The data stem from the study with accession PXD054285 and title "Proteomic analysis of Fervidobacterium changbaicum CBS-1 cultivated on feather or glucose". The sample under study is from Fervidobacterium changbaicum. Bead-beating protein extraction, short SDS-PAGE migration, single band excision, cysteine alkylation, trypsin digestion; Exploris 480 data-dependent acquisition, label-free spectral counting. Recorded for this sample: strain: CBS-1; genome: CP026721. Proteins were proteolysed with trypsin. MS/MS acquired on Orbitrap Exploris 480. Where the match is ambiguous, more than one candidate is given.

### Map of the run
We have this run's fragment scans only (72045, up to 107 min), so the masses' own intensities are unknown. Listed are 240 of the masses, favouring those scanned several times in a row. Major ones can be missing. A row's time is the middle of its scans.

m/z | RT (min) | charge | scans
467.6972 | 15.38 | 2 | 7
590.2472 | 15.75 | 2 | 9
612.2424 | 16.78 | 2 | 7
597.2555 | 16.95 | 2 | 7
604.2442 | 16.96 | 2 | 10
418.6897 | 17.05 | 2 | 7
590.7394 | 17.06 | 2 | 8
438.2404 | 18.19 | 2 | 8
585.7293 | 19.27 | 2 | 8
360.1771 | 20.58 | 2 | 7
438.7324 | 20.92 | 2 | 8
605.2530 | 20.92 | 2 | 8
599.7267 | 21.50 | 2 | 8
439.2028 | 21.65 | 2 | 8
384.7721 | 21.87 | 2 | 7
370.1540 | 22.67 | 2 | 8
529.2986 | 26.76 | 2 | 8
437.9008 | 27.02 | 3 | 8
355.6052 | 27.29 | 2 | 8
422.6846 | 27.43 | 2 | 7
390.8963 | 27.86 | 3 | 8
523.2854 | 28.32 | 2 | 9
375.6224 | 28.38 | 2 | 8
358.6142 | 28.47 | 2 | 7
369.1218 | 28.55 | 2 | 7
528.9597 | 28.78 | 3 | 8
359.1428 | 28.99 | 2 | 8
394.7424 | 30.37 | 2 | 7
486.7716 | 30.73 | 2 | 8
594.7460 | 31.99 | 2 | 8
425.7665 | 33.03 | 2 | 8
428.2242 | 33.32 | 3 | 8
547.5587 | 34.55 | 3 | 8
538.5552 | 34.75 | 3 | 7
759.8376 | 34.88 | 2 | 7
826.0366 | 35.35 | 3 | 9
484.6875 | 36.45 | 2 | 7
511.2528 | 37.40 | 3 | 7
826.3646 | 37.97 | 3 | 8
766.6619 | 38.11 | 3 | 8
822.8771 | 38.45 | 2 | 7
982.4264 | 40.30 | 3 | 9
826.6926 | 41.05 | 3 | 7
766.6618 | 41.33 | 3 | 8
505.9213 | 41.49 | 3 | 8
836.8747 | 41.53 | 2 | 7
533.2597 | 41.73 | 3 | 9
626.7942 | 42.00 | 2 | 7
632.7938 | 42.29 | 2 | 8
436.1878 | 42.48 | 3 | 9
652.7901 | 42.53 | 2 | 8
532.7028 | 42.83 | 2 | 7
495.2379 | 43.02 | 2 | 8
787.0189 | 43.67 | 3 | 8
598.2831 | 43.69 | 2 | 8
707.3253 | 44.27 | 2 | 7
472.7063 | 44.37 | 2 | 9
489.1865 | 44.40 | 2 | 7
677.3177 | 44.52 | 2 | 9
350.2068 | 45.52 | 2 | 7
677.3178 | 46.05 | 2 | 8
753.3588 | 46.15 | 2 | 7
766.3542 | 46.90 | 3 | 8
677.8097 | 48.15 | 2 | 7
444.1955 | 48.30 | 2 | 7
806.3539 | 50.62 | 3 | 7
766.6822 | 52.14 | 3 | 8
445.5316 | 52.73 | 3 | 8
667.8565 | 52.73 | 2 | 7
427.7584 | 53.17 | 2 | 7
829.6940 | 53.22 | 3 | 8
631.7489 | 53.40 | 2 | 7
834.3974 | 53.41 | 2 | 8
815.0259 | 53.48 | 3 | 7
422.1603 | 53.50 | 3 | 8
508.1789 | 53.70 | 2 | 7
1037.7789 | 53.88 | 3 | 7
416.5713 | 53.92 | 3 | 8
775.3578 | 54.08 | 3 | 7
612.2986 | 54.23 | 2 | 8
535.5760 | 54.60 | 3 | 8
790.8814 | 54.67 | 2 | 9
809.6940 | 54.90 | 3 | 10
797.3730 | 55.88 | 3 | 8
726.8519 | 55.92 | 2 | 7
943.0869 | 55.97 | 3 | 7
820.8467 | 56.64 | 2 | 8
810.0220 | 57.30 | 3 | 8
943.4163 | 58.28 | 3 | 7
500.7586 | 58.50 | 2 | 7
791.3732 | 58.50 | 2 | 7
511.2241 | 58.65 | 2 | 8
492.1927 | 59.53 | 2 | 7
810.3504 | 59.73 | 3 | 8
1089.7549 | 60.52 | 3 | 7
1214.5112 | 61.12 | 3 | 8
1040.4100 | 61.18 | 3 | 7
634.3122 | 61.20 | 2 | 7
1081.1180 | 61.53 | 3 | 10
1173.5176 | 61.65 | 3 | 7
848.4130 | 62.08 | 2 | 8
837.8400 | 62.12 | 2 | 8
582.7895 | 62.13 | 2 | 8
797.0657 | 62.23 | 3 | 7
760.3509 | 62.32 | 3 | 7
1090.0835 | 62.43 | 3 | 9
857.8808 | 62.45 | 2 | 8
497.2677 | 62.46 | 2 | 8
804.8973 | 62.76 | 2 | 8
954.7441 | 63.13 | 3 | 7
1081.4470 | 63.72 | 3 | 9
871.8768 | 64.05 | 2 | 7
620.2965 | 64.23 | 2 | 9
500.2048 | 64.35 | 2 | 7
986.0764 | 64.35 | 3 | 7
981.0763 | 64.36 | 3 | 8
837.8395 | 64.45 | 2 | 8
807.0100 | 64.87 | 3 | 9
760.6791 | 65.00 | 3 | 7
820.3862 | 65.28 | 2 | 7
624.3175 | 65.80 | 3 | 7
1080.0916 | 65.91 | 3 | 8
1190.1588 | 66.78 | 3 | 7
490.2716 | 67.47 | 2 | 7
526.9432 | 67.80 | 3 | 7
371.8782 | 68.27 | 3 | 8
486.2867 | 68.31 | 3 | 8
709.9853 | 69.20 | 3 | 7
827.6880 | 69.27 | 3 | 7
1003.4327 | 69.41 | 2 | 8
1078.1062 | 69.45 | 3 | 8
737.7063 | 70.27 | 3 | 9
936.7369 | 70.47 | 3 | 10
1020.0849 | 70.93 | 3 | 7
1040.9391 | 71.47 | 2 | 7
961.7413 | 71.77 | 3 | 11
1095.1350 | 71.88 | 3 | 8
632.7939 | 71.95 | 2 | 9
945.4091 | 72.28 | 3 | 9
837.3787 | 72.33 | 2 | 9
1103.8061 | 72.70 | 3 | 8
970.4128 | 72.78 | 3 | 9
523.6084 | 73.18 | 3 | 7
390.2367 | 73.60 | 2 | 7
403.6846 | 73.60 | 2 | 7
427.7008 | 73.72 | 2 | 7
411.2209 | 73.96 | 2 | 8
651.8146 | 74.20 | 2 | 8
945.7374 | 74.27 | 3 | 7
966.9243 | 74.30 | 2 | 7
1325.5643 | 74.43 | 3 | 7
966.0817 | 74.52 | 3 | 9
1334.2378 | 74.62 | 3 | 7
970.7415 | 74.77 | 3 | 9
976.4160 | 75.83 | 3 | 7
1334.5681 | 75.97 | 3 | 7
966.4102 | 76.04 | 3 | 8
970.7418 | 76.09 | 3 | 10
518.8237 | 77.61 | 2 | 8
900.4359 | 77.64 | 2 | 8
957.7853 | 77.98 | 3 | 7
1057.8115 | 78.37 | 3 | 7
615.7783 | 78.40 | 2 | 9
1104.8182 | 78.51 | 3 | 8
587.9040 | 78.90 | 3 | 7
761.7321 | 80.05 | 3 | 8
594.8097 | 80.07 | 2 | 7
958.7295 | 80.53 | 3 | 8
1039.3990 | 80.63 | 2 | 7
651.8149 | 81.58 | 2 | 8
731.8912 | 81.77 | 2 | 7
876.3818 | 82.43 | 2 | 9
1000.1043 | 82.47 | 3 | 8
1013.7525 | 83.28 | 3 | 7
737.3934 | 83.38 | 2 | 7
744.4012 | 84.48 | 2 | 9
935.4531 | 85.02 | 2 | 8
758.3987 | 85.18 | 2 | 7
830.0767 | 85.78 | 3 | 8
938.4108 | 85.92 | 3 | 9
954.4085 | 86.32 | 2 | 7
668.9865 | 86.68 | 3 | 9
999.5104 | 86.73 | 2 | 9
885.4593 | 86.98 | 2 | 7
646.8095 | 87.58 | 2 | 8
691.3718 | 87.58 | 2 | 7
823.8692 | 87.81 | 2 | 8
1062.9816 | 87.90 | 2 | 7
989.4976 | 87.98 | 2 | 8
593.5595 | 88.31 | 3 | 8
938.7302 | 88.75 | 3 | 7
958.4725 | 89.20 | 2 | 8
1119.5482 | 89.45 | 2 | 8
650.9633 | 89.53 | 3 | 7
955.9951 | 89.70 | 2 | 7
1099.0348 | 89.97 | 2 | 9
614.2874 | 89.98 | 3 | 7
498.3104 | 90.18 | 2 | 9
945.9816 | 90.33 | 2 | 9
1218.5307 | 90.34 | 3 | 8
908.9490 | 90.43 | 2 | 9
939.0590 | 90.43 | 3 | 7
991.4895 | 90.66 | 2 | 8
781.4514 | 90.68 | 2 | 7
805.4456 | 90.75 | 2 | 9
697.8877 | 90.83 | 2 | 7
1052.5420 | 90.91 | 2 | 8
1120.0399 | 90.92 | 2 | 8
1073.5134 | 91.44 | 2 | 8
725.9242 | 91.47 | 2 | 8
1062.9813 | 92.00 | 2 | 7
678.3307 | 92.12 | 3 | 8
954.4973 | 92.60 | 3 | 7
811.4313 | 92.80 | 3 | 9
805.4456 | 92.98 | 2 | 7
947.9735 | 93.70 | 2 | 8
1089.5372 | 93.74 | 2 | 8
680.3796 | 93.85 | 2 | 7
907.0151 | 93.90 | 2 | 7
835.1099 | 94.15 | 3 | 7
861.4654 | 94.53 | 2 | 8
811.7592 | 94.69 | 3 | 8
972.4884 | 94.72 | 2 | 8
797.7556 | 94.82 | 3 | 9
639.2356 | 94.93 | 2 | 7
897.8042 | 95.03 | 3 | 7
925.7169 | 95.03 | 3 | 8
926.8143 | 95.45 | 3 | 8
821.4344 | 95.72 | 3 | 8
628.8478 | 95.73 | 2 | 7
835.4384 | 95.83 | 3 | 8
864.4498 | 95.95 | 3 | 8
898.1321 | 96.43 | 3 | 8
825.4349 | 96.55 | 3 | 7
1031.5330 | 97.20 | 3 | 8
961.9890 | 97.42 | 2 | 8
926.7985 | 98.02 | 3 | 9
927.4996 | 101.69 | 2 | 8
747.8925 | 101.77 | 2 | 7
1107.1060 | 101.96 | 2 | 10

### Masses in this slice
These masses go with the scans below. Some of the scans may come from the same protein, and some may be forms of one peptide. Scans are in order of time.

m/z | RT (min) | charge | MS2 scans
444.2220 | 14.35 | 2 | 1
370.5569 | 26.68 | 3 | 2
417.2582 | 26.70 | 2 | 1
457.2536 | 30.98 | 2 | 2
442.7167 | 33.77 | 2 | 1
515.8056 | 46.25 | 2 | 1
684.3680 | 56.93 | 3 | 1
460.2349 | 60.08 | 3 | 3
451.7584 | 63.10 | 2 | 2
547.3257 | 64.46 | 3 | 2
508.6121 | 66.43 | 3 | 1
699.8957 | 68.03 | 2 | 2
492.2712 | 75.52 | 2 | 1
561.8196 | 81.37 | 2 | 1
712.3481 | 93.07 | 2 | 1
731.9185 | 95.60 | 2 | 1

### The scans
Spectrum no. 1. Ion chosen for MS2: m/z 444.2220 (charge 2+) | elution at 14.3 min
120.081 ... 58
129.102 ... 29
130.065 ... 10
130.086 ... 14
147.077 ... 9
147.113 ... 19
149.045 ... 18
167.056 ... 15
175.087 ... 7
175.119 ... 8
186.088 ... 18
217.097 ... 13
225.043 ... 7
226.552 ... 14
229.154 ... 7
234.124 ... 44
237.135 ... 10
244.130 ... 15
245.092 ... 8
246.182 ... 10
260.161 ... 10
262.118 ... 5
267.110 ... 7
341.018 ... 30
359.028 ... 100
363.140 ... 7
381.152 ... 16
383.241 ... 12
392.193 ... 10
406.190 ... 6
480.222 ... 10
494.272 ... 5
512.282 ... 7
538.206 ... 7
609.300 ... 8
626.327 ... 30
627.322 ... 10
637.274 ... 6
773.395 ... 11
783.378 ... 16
Plausible peptides:
#1 NFNEHVK 99%
Assignments:
- imm F, 120.081
- y1-H2O+, 129.102
- y1-NH3+, 130.086
- y1+, 147.113
- y2-NH3+, 229.154
- a2+, 234.124
- b2-NH3+, 245.092
- y2+, 246.182
- b2+, 262.118
- internal NEH-H2O, 363.140
- internal NEH, 381.152
- y3+, 383.241
- internal NEHV, 480.222
- y4-H2O+, 494.272
- y4+, 512.282
- y5-NH3+, 609.300
- y5+, 626.327
- y6+, 773.395

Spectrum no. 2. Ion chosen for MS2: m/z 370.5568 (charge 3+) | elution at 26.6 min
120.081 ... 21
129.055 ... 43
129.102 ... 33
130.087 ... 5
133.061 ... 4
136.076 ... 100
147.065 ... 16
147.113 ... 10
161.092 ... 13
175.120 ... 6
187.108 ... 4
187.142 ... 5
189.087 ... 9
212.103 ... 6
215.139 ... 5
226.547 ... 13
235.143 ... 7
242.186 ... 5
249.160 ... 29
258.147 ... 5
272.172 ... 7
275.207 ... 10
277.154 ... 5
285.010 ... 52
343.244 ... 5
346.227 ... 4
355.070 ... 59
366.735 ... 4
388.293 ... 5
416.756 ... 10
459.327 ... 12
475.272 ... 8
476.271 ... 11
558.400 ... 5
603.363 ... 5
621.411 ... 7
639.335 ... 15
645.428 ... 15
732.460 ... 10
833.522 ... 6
Plausible peptides:
#1 YITSSVALKK 99%
Assignments:
- y1-H2O+, 129.102
- y1-NH3+, 130.087
- imm Y, 136.076
- y1+, 147.113
- a2+, 249.160
- internal SVA, 258.147
- y2+, 275.207
- b2+, 277.154
- y7++, 366.735
- y3+, 388.293
- y4+, 459.327
- y5+, 558.400
- y6+, 645.428
- y7+, 732.460

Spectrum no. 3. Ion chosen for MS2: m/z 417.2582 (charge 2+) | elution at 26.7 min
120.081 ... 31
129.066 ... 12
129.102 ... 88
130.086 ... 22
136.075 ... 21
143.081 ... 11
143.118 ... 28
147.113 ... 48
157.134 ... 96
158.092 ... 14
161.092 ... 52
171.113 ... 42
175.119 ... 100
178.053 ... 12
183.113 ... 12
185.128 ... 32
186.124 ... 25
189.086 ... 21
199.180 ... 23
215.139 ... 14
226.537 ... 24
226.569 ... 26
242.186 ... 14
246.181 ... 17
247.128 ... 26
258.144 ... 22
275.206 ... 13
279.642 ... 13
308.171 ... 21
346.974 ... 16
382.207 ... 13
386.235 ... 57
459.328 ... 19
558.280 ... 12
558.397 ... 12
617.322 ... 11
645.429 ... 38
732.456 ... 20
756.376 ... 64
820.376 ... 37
Against scan 2, this peptide measures about 276.15 Da lighter. Shared peaks include that scan's y1+, y2+, y4+, y5+, y6+ and y7+.
Plausible peptides:
#1 TSSVALKK 99%
Assignments:
- y1-H2O+, 129.102
- y1-NH3+, 130.086
- y1+, 147.113
- a2+, 161.092
- b2+, 189.086
- internal SVA, 258.144
- y2+, 275.206
- y4+, 459.328
- y5+, 558.397
- y6+, 645.429
- y7+, 732.456

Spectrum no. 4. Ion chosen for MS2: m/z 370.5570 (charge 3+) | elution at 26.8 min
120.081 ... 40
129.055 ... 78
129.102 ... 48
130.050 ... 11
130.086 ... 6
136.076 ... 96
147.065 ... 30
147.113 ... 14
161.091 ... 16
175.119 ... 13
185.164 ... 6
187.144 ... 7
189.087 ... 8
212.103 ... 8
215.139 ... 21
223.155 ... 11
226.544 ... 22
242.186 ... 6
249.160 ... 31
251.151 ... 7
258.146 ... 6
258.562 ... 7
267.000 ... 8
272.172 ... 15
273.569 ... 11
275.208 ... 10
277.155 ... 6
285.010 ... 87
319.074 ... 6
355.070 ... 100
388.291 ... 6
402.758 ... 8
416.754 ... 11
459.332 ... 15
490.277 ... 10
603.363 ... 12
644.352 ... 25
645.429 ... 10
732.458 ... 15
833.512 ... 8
Same precursor as scan 2 and at about the same time. The peaks in common include scan 2's b2+, y1+, y2+, y3+, y4+, y6+ and y7+.
Plausible peptides:
#1 YITSSVALKK 99%
Assignments:
- y1-H2O+, 129.102
- y1-NH3+, 130.086
- imm Y, 136.076
- y1+, 147.113
- a2+, 249.160
- internal SVA, 258.146
- y2+, 275.208
- b2+, 277.155
- y3+, 388.291
- y4+, 459.332
- y6+, 645.429
- y7+, 732.458
- y8+, 833.512

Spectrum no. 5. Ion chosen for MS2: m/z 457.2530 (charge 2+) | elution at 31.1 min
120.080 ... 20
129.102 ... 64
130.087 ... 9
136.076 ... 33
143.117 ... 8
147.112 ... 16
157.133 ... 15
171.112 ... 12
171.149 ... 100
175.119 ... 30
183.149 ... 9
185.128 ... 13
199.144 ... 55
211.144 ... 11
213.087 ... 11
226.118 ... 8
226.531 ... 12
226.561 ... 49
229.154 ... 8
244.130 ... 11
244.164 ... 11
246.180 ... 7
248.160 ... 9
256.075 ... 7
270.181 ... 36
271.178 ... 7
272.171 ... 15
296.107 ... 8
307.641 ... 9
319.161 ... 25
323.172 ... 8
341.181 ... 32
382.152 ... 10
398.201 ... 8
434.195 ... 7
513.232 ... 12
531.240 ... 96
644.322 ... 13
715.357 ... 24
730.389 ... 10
Plausible peptides:
#1 VVALPDKGD 99%
Assignments:
- internal VA-CO, 143.117
- internal AL-CO, 157.133
- internal VA, 171.112
- a2+, 171.149
- internal LP-CO, 183.149
- internal AL, 185.128
- b2+, 199.144
- internal LP, 211.144
- internal PD, 213.087
- internal DK, 244.130
- b3+, 270.181
- y3+, 319.161
- internal PDK, 341.181
- internal PDKG, 398.201
- y5-H2O+, 513.232
- y5+, 531.240
- y6+, 644.322
- y7+, 715.357

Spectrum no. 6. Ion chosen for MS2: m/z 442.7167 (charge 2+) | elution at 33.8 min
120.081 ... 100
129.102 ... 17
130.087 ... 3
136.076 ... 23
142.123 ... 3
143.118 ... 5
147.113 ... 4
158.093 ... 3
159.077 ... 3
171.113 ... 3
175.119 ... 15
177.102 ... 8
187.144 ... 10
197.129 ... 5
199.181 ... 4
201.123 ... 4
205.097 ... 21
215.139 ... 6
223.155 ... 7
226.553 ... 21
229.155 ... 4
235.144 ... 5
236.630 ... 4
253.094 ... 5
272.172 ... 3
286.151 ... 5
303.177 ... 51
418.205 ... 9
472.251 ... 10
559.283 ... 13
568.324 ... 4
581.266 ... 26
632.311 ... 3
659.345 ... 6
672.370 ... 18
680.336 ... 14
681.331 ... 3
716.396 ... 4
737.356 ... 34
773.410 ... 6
Plausible peptides:
#1 FGVYDQR 99%
Assignments:
- imm F, 120.081
- imm Y, 136.076
- y1-NH3+, 158.093
- y1+, 175.119
- a2+, 177.102
- b2+, 205.097
- y2+, 303.177
- y3+, 418.205
- y4+, 581.266
- y5+, 680.336
- y6+, 737.356

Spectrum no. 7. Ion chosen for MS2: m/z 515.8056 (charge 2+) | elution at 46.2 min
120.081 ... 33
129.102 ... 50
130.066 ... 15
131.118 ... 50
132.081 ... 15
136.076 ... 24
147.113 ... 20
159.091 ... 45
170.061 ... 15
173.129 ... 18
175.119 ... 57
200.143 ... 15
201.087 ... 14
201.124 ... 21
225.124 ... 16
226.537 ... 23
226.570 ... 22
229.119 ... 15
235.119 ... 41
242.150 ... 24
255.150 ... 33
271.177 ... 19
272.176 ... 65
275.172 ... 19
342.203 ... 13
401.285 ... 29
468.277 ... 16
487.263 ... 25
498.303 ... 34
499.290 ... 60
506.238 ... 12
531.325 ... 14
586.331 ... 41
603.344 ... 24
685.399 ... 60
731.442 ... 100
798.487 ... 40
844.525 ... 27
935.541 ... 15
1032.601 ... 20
Plausible peptides:
#1 WLSIVERK 98%
Assignments:
- y1-H2O+, 129.102
- y1+, 147.113
- imm W, 159.091
- a2+, 272.176
- internal IVE, 342.203
- internal IVER, 498.303
- y4+, 531.325
- y6+, 731.442
- y7+, 844.525

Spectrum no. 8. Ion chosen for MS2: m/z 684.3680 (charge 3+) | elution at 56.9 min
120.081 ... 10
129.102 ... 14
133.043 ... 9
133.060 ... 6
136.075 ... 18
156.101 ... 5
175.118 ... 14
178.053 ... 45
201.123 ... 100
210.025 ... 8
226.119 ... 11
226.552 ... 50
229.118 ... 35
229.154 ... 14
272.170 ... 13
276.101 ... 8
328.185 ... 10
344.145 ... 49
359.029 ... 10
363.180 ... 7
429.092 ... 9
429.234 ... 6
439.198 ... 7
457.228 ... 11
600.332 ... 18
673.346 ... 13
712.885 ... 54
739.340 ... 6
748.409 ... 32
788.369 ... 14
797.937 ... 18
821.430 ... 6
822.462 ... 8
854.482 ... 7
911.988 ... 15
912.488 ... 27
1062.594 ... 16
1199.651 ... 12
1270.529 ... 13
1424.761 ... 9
Plausible peptides:
#1 DIDIVAPQHGAIFKGENVK 90%
Assignments:
- imm F, 120.081
- y1-H2O+, 129.102
- a2+, 201.123
- internal PQ, 226.119
- b2+, 229.118
- y2-NH3+, 229.154
- internal DIV, 328.185
- b3+, 344.145
- a4+, 429.234
- b4+, 457.228
- y11++, 600.332
- y13++, 712.885
- y14++, 748.409
- y15++, 797.937
- y16++, 854.482
- y17++, 911.988
- y17++ M+1, 912.488
- y10+, 1062.594
- y11+, 1199.651
- y13+, 1424.761

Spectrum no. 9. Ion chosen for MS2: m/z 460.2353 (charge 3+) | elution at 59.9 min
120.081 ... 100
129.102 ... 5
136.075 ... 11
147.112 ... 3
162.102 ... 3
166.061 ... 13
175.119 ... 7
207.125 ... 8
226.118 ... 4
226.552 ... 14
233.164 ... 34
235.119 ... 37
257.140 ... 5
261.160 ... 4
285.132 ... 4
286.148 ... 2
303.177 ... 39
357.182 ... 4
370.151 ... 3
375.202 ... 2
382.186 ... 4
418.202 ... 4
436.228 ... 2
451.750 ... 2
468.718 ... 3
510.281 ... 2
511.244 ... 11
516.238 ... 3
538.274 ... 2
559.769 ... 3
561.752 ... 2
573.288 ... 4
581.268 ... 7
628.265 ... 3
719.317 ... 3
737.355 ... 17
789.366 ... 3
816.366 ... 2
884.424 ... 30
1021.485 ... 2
Compared with scan 6, the neutral mass is about 494.27 Da heavier. Recurring here: scan 6's y1+, y2+, y3+, y4+ and y6+.
Plausible peptides:
#1 FLPHFGVYDQR 99%
Assignments:
- imm F, 120.081
- imm Y, 136.075
- y1+, 175.119
- internal PH-CO, 207.125
- a2+, 233.164
- internal PH, 235.119
- internal HF-CO, 257.140
- b2+, 261.160
- internal HF, 285.132
- y2-NH3+, 286.148
- y2+, 303.177
- internal PHF, 382.186
- y3+, 418.202
- y8++, 511.244
- internal PHFGV, 538.274
- y9++, 559.769
- y4+, 581.268
- y6+, 737.355
- y7+, 884.424
- y8+, 1021.485

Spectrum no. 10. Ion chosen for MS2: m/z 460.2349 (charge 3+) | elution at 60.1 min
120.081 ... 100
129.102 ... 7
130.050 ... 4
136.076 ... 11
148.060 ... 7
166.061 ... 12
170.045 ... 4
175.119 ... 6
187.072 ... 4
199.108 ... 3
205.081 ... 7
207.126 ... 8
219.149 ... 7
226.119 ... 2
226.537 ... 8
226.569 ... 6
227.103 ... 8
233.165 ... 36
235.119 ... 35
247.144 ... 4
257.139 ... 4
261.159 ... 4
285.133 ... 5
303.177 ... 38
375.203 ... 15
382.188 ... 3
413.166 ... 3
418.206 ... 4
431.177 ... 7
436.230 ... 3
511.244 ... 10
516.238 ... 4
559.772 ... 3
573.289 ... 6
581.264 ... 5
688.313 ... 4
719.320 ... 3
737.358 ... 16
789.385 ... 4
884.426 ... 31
The same precursor as scan 9 and at about the same time. Recurring here: that scan's y1+, y2+, y3+, y4+, y6+, y7+, y8++ and y9++.
Plausible peptides:
#1 FLPHFGVYDQR 99%
Assignments:
- imm F, 120.081
- imm Y, 136.076
- y1+, 175.119
- internal PH-CO, 207.126
- a2+, 233.165
- internal PH, 235.119
- internal HF-CO, 257.139
- b2+, 261.159
- internal HF, 285.133
- y2+, 303.177
- internal PHF, 382.188
- y3+, 418.206
- y8++, 511.244
- y9++, 559.772
- y4+, 581.264
- y6+, 737.358
- y7+, 884.426

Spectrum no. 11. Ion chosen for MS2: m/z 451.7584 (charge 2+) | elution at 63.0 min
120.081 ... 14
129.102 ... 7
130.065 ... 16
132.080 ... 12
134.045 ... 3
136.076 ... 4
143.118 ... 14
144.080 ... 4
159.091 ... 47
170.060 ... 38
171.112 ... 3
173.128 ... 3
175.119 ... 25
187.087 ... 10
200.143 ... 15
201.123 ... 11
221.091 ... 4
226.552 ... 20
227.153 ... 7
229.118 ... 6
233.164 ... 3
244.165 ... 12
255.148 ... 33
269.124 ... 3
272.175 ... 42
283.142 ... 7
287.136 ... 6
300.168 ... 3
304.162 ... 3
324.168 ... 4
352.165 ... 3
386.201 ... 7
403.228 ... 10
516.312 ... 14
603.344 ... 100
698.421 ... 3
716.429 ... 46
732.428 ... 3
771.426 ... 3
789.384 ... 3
Relative to scan 7, the neutral mass is about 128.09 Da lighter. Shifted by that mass: scan 7's y4+ to 403.228 (y3+ here), y6+ to 603.344 (y5+ here), y7+ to 716.429 (y6+ here).
Plausible peptides:
#1 WLSIVER 99%
Assignments:
- imm W, 159.091
- internal LS-CO, 173.128
- y1+, 175.119
- internal LS, 201.123
- internal VE, 229.118
- a2+, 272.175
- y2-NH3+, 287.136
- b2+, 300.168
- y2+, 304.162
- y3-NH3+, 386.201
- y3+, 403.228
- y4+, 516.312
- y5+, 603.344
- y6-H2O+, 698.421
- y6+, 716.429

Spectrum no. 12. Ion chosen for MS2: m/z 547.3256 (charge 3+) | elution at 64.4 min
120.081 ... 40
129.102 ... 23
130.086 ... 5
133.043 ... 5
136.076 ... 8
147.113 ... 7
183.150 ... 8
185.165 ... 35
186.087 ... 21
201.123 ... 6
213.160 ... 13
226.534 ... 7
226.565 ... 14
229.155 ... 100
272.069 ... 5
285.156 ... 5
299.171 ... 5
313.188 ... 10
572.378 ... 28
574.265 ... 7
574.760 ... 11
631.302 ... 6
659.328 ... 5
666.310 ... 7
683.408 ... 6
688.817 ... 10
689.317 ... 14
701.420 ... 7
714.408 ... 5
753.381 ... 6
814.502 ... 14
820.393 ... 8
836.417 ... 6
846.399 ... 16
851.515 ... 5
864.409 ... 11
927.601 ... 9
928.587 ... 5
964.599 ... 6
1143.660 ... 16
Plausible peptides:
#1 VLANVSEIIEPSKIK 99%
Assignments:
- y1-H2O+, 129.102
- y1-NH3+, 130.086
- y1+, 147.113
- a2+, 185.165
- b2+, 213.160
- internal ANV, 285.156
- internal LAN, 299.171
- internal PSK, 313.188
- y5+, 572.378
- y6-H2O+, 683.408
- y6+, 701.420
- y13++, 714.408
- y7+, 814.502
- y10+, 1143.660

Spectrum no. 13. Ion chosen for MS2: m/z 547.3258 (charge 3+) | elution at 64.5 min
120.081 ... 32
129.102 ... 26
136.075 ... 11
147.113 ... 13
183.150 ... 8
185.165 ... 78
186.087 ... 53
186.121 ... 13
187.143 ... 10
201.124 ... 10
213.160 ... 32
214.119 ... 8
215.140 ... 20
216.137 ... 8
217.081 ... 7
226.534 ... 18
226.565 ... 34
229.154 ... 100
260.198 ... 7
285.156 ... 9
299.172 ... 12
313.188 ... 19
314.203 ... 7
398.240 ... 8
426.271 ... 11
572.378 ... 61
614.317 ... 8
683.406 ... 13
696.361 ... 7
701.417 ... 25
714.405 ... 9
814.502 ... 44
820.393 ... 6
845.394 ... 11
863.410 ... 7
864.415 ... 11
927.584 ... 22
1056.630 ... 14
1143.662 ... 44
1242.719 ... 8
Same precursor as scan 12 and at about the same time. The peaks in common include scan 12's b2+, y1+, y5+, y6+, y7+, y10+ and y13++.
Plausible peptides:
#1 VLANVSEIIEPSKIK 99%
Assignments:
- y1-H2O+, 129.102
- y1+, 147.113
- a2+, 185.165
- internal AN, 186.087
- b2+, 213.160
- internal NV, 214.119
- internal SE, 217.081
- y2+, 260.198
- internal ANV, 285.156
- internal LAN, 299.172
- internal PSK, 313.188
- b4+, 398.240
- internal PSKI, 426.271
- y5+, 572.378
- y6-H2O+, 683.406
- b7-NH3+, 696.361
- y6+, 701.417
- y13++, 714.405
- y7+, 814.502
- y8+, 927.584
- y9+, 1056.630
- y10+, 1143.662
- y11+, 1242.719

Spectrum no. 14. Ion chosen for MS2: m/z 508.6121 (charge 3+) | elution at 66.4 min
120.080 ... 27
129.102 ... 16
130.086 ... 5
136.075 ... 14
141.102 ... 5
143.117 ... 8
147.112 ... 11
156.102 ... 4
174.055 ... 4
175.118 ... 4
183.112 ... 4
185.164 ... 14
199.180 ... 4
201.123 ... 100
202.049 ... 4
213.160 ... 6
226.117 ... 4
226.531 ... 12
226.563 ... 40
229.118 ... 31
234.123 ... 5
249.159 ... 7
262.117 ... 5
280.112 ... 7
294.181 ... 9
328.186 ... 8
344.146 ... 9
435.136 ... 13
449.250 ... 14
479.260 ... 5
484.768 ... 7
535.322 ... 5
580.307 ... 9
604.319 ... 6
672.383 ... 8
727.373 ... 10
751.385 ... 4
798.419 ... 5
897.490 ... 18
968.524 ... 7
Compared with scan 8, this peptide measures about 527.27 Da lighter. The peaks in common include scan 8's b2+ and b3+. Shifted by that mass, divided by the ion's charge: that scan's y10+ to 535.322 (y5+ here), y11+ to 672.383 (y6+ here), y13+ to 897.490 (y8+ here), y13++ to 449.250 (y8++ here), y14++ to 484.768 (y9++ here).
Plausible peptides:
#1 DIDIVAPQHGAIFK 99%
Assignments:
- imm F, 120.080
- y1-H2O+, 129.102
- y1-NH3+, 130.086
- y1+, 147.112
- internal IV-CO, 185.164
- a2+, 201.123
- internal IV, 213.160
- internal PQ, 226.117
- b2+, 229.118
- y2+, 294.181
- internal DIV, 328.186
- b3+, 344.146
- y8++, 449.250
- y9++, 484.768
- y5+, 535.322
- internal PQHGAI, 604.319
- y6+, 672.383
- y8+, 897.490
- y9+, 968.524

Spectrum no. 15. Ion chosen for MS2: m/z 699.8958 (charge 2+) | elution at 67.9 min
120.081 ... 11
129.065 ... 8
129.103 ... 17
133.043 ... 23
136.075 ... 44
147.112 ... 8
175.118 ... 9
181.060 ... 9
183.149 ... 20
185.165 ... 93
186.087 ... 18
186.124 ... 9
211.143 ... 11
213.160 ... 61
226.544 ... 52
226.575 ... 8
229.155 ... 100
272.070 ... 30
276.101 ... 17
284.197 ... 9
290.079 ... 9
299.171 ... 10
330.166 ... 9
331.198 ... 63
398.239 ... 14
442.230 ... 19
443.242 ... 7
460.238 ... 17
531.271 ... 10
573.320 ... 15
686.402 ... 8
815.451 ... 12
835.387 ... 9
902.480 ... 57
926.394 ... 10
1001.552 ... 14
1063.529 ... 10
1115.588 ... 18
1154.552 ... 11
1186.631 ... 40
Against scan 12, this peptide measures about 241.18 Da lighter. Recurring here: scan 12's b2+ and y1+. Shifted by that mass: scan 12's y5+ to 331.198 (y3+ here), y6+ to 460.238 (y4+ here), y7+ to 573.320 (y5+ here), y10+ to 902.480 (y8+ here).
Plausible peptides:
#1 VLANVSEIIEPSK 99%
Assignments:
- y1-H2O+, 129.103
- y1+, 147.112
- a2+, 185.165
- internal AN, 186.087
- b2+, 213.160
- b3+, 284.197
- internal LAN, 299.171
- internal SEI, 330.166
- y3+, 331.198
- b4+, 398.239
- y4-H2O+, 442.230
- y4+, 460.238
- y5+, 573.320
- y6+, 686.402
- y7+, 815.451
- y8+, 902.480
- y9+, 1001.552
- y10+, 1115.588
- y11+, 1186.631

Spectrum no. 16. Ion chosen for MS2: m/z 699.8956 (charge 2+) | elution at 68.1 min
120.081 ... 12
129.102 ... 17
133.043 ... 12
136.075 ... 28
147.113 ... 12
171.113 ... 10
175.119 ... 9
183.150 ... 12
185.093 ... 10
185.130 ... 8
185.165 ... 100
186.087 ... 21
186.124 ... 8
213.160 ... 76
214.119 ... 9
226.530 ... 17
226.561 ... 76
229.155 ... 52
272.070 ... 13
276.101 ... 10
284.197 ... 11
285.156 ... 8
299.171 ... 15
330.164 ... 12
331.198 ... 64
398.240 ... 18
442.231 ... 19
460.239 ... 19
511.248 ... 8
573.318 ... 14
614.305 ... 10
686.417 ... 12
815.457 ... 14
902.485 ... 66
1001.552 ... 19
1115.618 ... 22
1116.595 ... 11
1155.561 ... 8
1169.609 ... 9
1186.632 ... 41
The same precursor as scan 15 and at about the same time. The peaks in common include scan 15's y1+, y3+, y4+, y5+, y7+, y8+, y9+ and y11+.
Plausible peptides:
#1 VLANVSEIIEPSK 99%
Assignments:
- y1-H2O+, 129.102
- y1+, 147.113
- internal PS, 185.093
- internal LA, 185.130
- a2+, 185.165
- internal AN, 186.087
- internal NV-CO, 186.124
- b2+, 213.160
- internal NV, 214.119
- b3+, 284.197
- internal ANV, 285.156
- internal LAN, 299.171
- internal SEI, 330.164
- y3+, 331.198
- b4+, 398.240
- y4-H2O+, 442.231
- y4+, 460.239
- y5+, 573.318
- y7+, 815.457
- y8+, 902.485
- y9+, 1001.552
- y11-NH3+, 1169.609
- y11+, 1186.632

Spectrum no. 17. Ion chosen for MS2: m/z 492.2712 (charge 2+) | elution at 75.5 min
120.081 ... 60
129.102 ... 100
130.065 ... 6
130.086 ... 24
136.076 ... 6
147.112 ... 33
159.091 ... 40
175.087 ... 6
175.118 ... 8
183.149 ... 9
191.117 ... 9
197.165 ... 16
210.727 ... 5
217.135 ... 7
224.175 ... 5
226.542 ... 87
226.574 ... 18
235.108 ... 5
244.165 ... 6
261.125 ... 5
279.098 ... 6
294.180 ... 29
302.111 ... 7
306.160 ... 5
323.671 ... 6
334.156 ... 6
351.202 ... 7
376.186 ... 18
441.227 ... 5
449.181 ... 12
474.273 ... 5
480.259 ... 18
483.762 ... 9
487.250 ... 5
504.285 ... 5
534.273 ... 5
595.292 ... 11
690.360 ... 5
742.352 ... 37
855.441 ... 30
Plausible peptides:
#1 KLFDWFK 99%
Assignments:
- imm F, 120.081
- y1-H2O+, 129.102
- y1-NH3+, 130.086
- y1+, 147.112
- imm W, 159.091
- b2-H2O+, 224.175
- y2+, 294.180
- internal DW, 302.111
- internal WF-CO, 306.160
- internal WF, 334.156
- internal LFD, 376.186
- internal FDW, 449.181
- y3+, 480.259
- precursor-NH3++, 483.762
- b4-NH3+, 487.250
- b4+, 504.285
- y4+, 595.292
- b5+, 690.360
- y5+, 742.352
- y6+, 855.441

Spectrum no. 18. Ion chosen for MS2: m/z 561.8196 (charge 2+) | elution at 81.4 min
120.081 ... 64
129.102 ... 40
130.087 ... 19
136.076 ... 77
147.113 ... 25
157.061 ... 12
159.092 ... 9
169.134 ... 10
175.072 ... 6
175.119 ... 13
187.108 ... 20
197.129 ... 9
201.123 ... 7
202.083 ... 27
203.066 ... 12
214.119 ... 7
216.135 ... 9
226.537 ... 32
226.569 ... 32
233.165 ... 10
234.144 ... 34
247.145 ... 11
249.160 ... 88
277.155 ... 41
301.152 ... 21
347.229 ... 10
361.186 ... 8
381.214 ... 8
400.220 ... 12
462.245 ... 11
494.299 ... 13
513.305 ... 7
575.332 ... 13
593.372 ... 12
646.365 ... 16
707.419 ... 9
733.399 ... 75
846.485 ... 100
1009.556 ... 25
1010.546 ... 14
Plausible peptides:
#1 IYISALWTR 99%
Assignments:
- imm Y, 136.076
- imm W, 159.092
- y1+, 175.119
- internal IS, 201.123
- a2+, 249.160
- b2+, 277.155
- y3+, 462.245
- y4+, 575.332
- y5+, 646.365
- y6+, 733.399
- y7+, 846.485
- y8+, 1009.556

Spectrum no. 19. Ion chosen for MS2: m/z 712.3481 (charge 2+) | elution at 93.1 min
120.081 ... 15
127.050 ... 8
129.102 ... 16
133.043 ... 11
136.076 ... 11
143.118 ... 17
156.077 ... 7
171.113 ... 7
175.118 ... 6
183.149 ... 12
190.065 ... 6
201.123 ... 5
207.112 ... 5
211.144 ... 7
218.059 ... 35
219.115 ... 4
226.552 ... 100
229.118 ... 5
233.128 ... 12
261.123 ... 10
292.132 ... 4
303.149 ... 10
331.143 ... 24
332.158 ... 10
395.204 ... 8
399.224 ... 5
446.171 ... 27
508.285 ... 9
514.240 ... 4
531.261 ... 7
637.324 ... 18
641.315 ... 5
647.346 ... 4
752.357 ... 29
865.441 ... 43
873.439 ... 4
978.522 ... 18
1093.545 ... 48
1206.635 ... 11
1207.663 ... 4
Plausible peptides:
#1 C[Carbamidomethyl]GIDIIDEIYGR 99%
Assignments:
- a1+, 133.043
- imm Y, 136.076
- internal GI-CO, 143.118
- internal GI, 171.113
- y1+, 175.118
- a2+, 190.065
- internal ID-CO, 201.123
- b2+, 218.059
- internal ID, 229.118
- a3+, 303.149
- b3+, 331.143
- y3+, 395.204
- internal GIDI, 399.224
- b4+, 446.171
- y4+, 508.285
- y5+, 637.324
- y6+, 752.357
- y7+, 865.441
- y8+, 978.522
- y9+, 1093.545
- y10+, 1206.635

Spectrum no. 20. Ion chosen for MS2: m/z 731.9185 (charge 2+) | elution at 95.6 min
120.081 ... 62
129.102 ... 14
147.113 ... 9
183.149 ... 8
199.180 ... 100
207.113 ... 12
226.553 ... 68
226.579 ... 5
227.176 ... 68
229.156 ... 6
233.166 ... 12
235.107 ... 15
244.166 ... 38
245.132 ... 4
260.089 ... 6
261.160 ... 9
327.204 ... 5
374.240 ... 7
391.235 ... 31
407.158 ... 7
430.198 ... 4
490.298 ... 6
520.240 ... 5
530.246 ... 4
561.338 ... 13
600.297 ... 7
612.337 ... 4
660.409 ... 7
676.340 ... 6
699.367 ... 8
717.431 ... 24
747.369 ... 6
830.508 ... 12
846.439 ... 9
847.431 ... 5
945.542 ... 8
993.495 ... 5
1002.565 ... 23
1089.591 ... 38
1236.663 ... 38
Plausible peptides:
#1 ILFSGDLGVAVFPK 99%
Assignments:
- imm F, 120.081
- y1-H2O+, 129.102
- y1+, 147.113
- a2+, 199.180
- internal FS-CO, 207.113
- b2+, 227.176
- internal LF-CO, 233.166
- internal FS, 235.107
- y2+, 244.166
- internal SGD, 260.089
- internal LF, 261.160
- internal GVAV, 327.204
- b3+, 374.240
- y3+, 391.235
- internal FSGD, 407.158
- y4+, 490.298
- y5+, 561.338
- y6+, 660.409
- y7+, 717.431
- y8+, 830.508
- y9+, 945.542
- y10+, 1002.565
- y11+, 1089.591
- y12+, 1236.663

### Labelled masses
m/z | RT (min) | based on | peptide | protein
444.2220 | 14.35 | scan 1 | NFNEHVK | MBL fold metallo-hydrolase (A0ABX5QPN6)
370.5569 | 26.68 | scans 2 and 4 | YITSSVALKK | MBL fold metallo-hydrolase (A0ABX5QPN6)
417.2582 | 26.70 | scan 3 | TSSVALKK | MBL fold metallo-hydrolase (A0ABX5QPN6)
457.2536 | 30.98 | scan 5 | VVALPDKGD | MBL fold metallo-hydrolase (A0ABX5QPN6)
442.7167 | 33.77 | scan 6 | FGVYDQR | MBL fold metallo-hydrolase (A0ABX5QPN6)
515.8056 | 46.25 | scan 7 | WLSIVERK | MBL fold metallo-hydrolase (A0ABX5QPN6)
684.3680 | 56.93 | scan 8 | DIDIVAPQHGAIFKGENVK | MBL fold metallo-hydrolase (A0ABX5QPN6)
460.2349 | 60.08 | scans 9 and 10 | FLPHFGVYDQR | MBL fold metallo-hydrolase (A0ABX5QPN6)
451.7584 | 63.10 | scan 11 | WLSIVER | MBL fold metallo-hydrolase (A0ABX5QPN6)
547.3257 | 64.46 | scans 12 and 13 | VLANVSEIIEPSKIK | MBL fold metallo-hydrolase (A0ABX5QPN6)
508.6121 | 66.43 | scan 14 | DIDIVAPQHGAIFK | MBL fold metallo-hydrolase (A0ABX5QPN6)
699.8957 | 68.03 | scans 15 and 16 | VLANVSEIIEPSK | MBL fold metallo-hydrolase (A0ABX5QPN6)
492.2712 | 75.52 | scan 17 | KLFDWFK | MBL fold metallo-hydrolase (A0ABX5QPN6)
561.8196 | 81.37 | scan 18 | IYISALWTR | MBL fold metallo-hydrolase (A0ABX5QPN6)
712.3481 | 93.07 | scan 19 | C[Carbamidomethyl]GIDIIDEIYGR | MBL fold metallo-hydrolase (A0ABX5QPN6)
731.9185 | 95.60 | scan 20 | ILFSGDLGVAVFPK | MBL fold metallo-hydrolase (A0ABX5QPN6)

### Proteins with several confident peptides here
- Scans 1, 2, 3, 4, 5, 6, 7, 8, 9, 10, 11, 12, 13, 14, 15, 16, 17, 18, 19 and 20: 16 peptides of MBL fold metallo-hydrolase (CBS1_00610, A0ABX5QPN6). These scans cover residues 61-75, 102-121, 123-131, 164-177, 186-192, 201-244 and 248-259 of its 259 residues.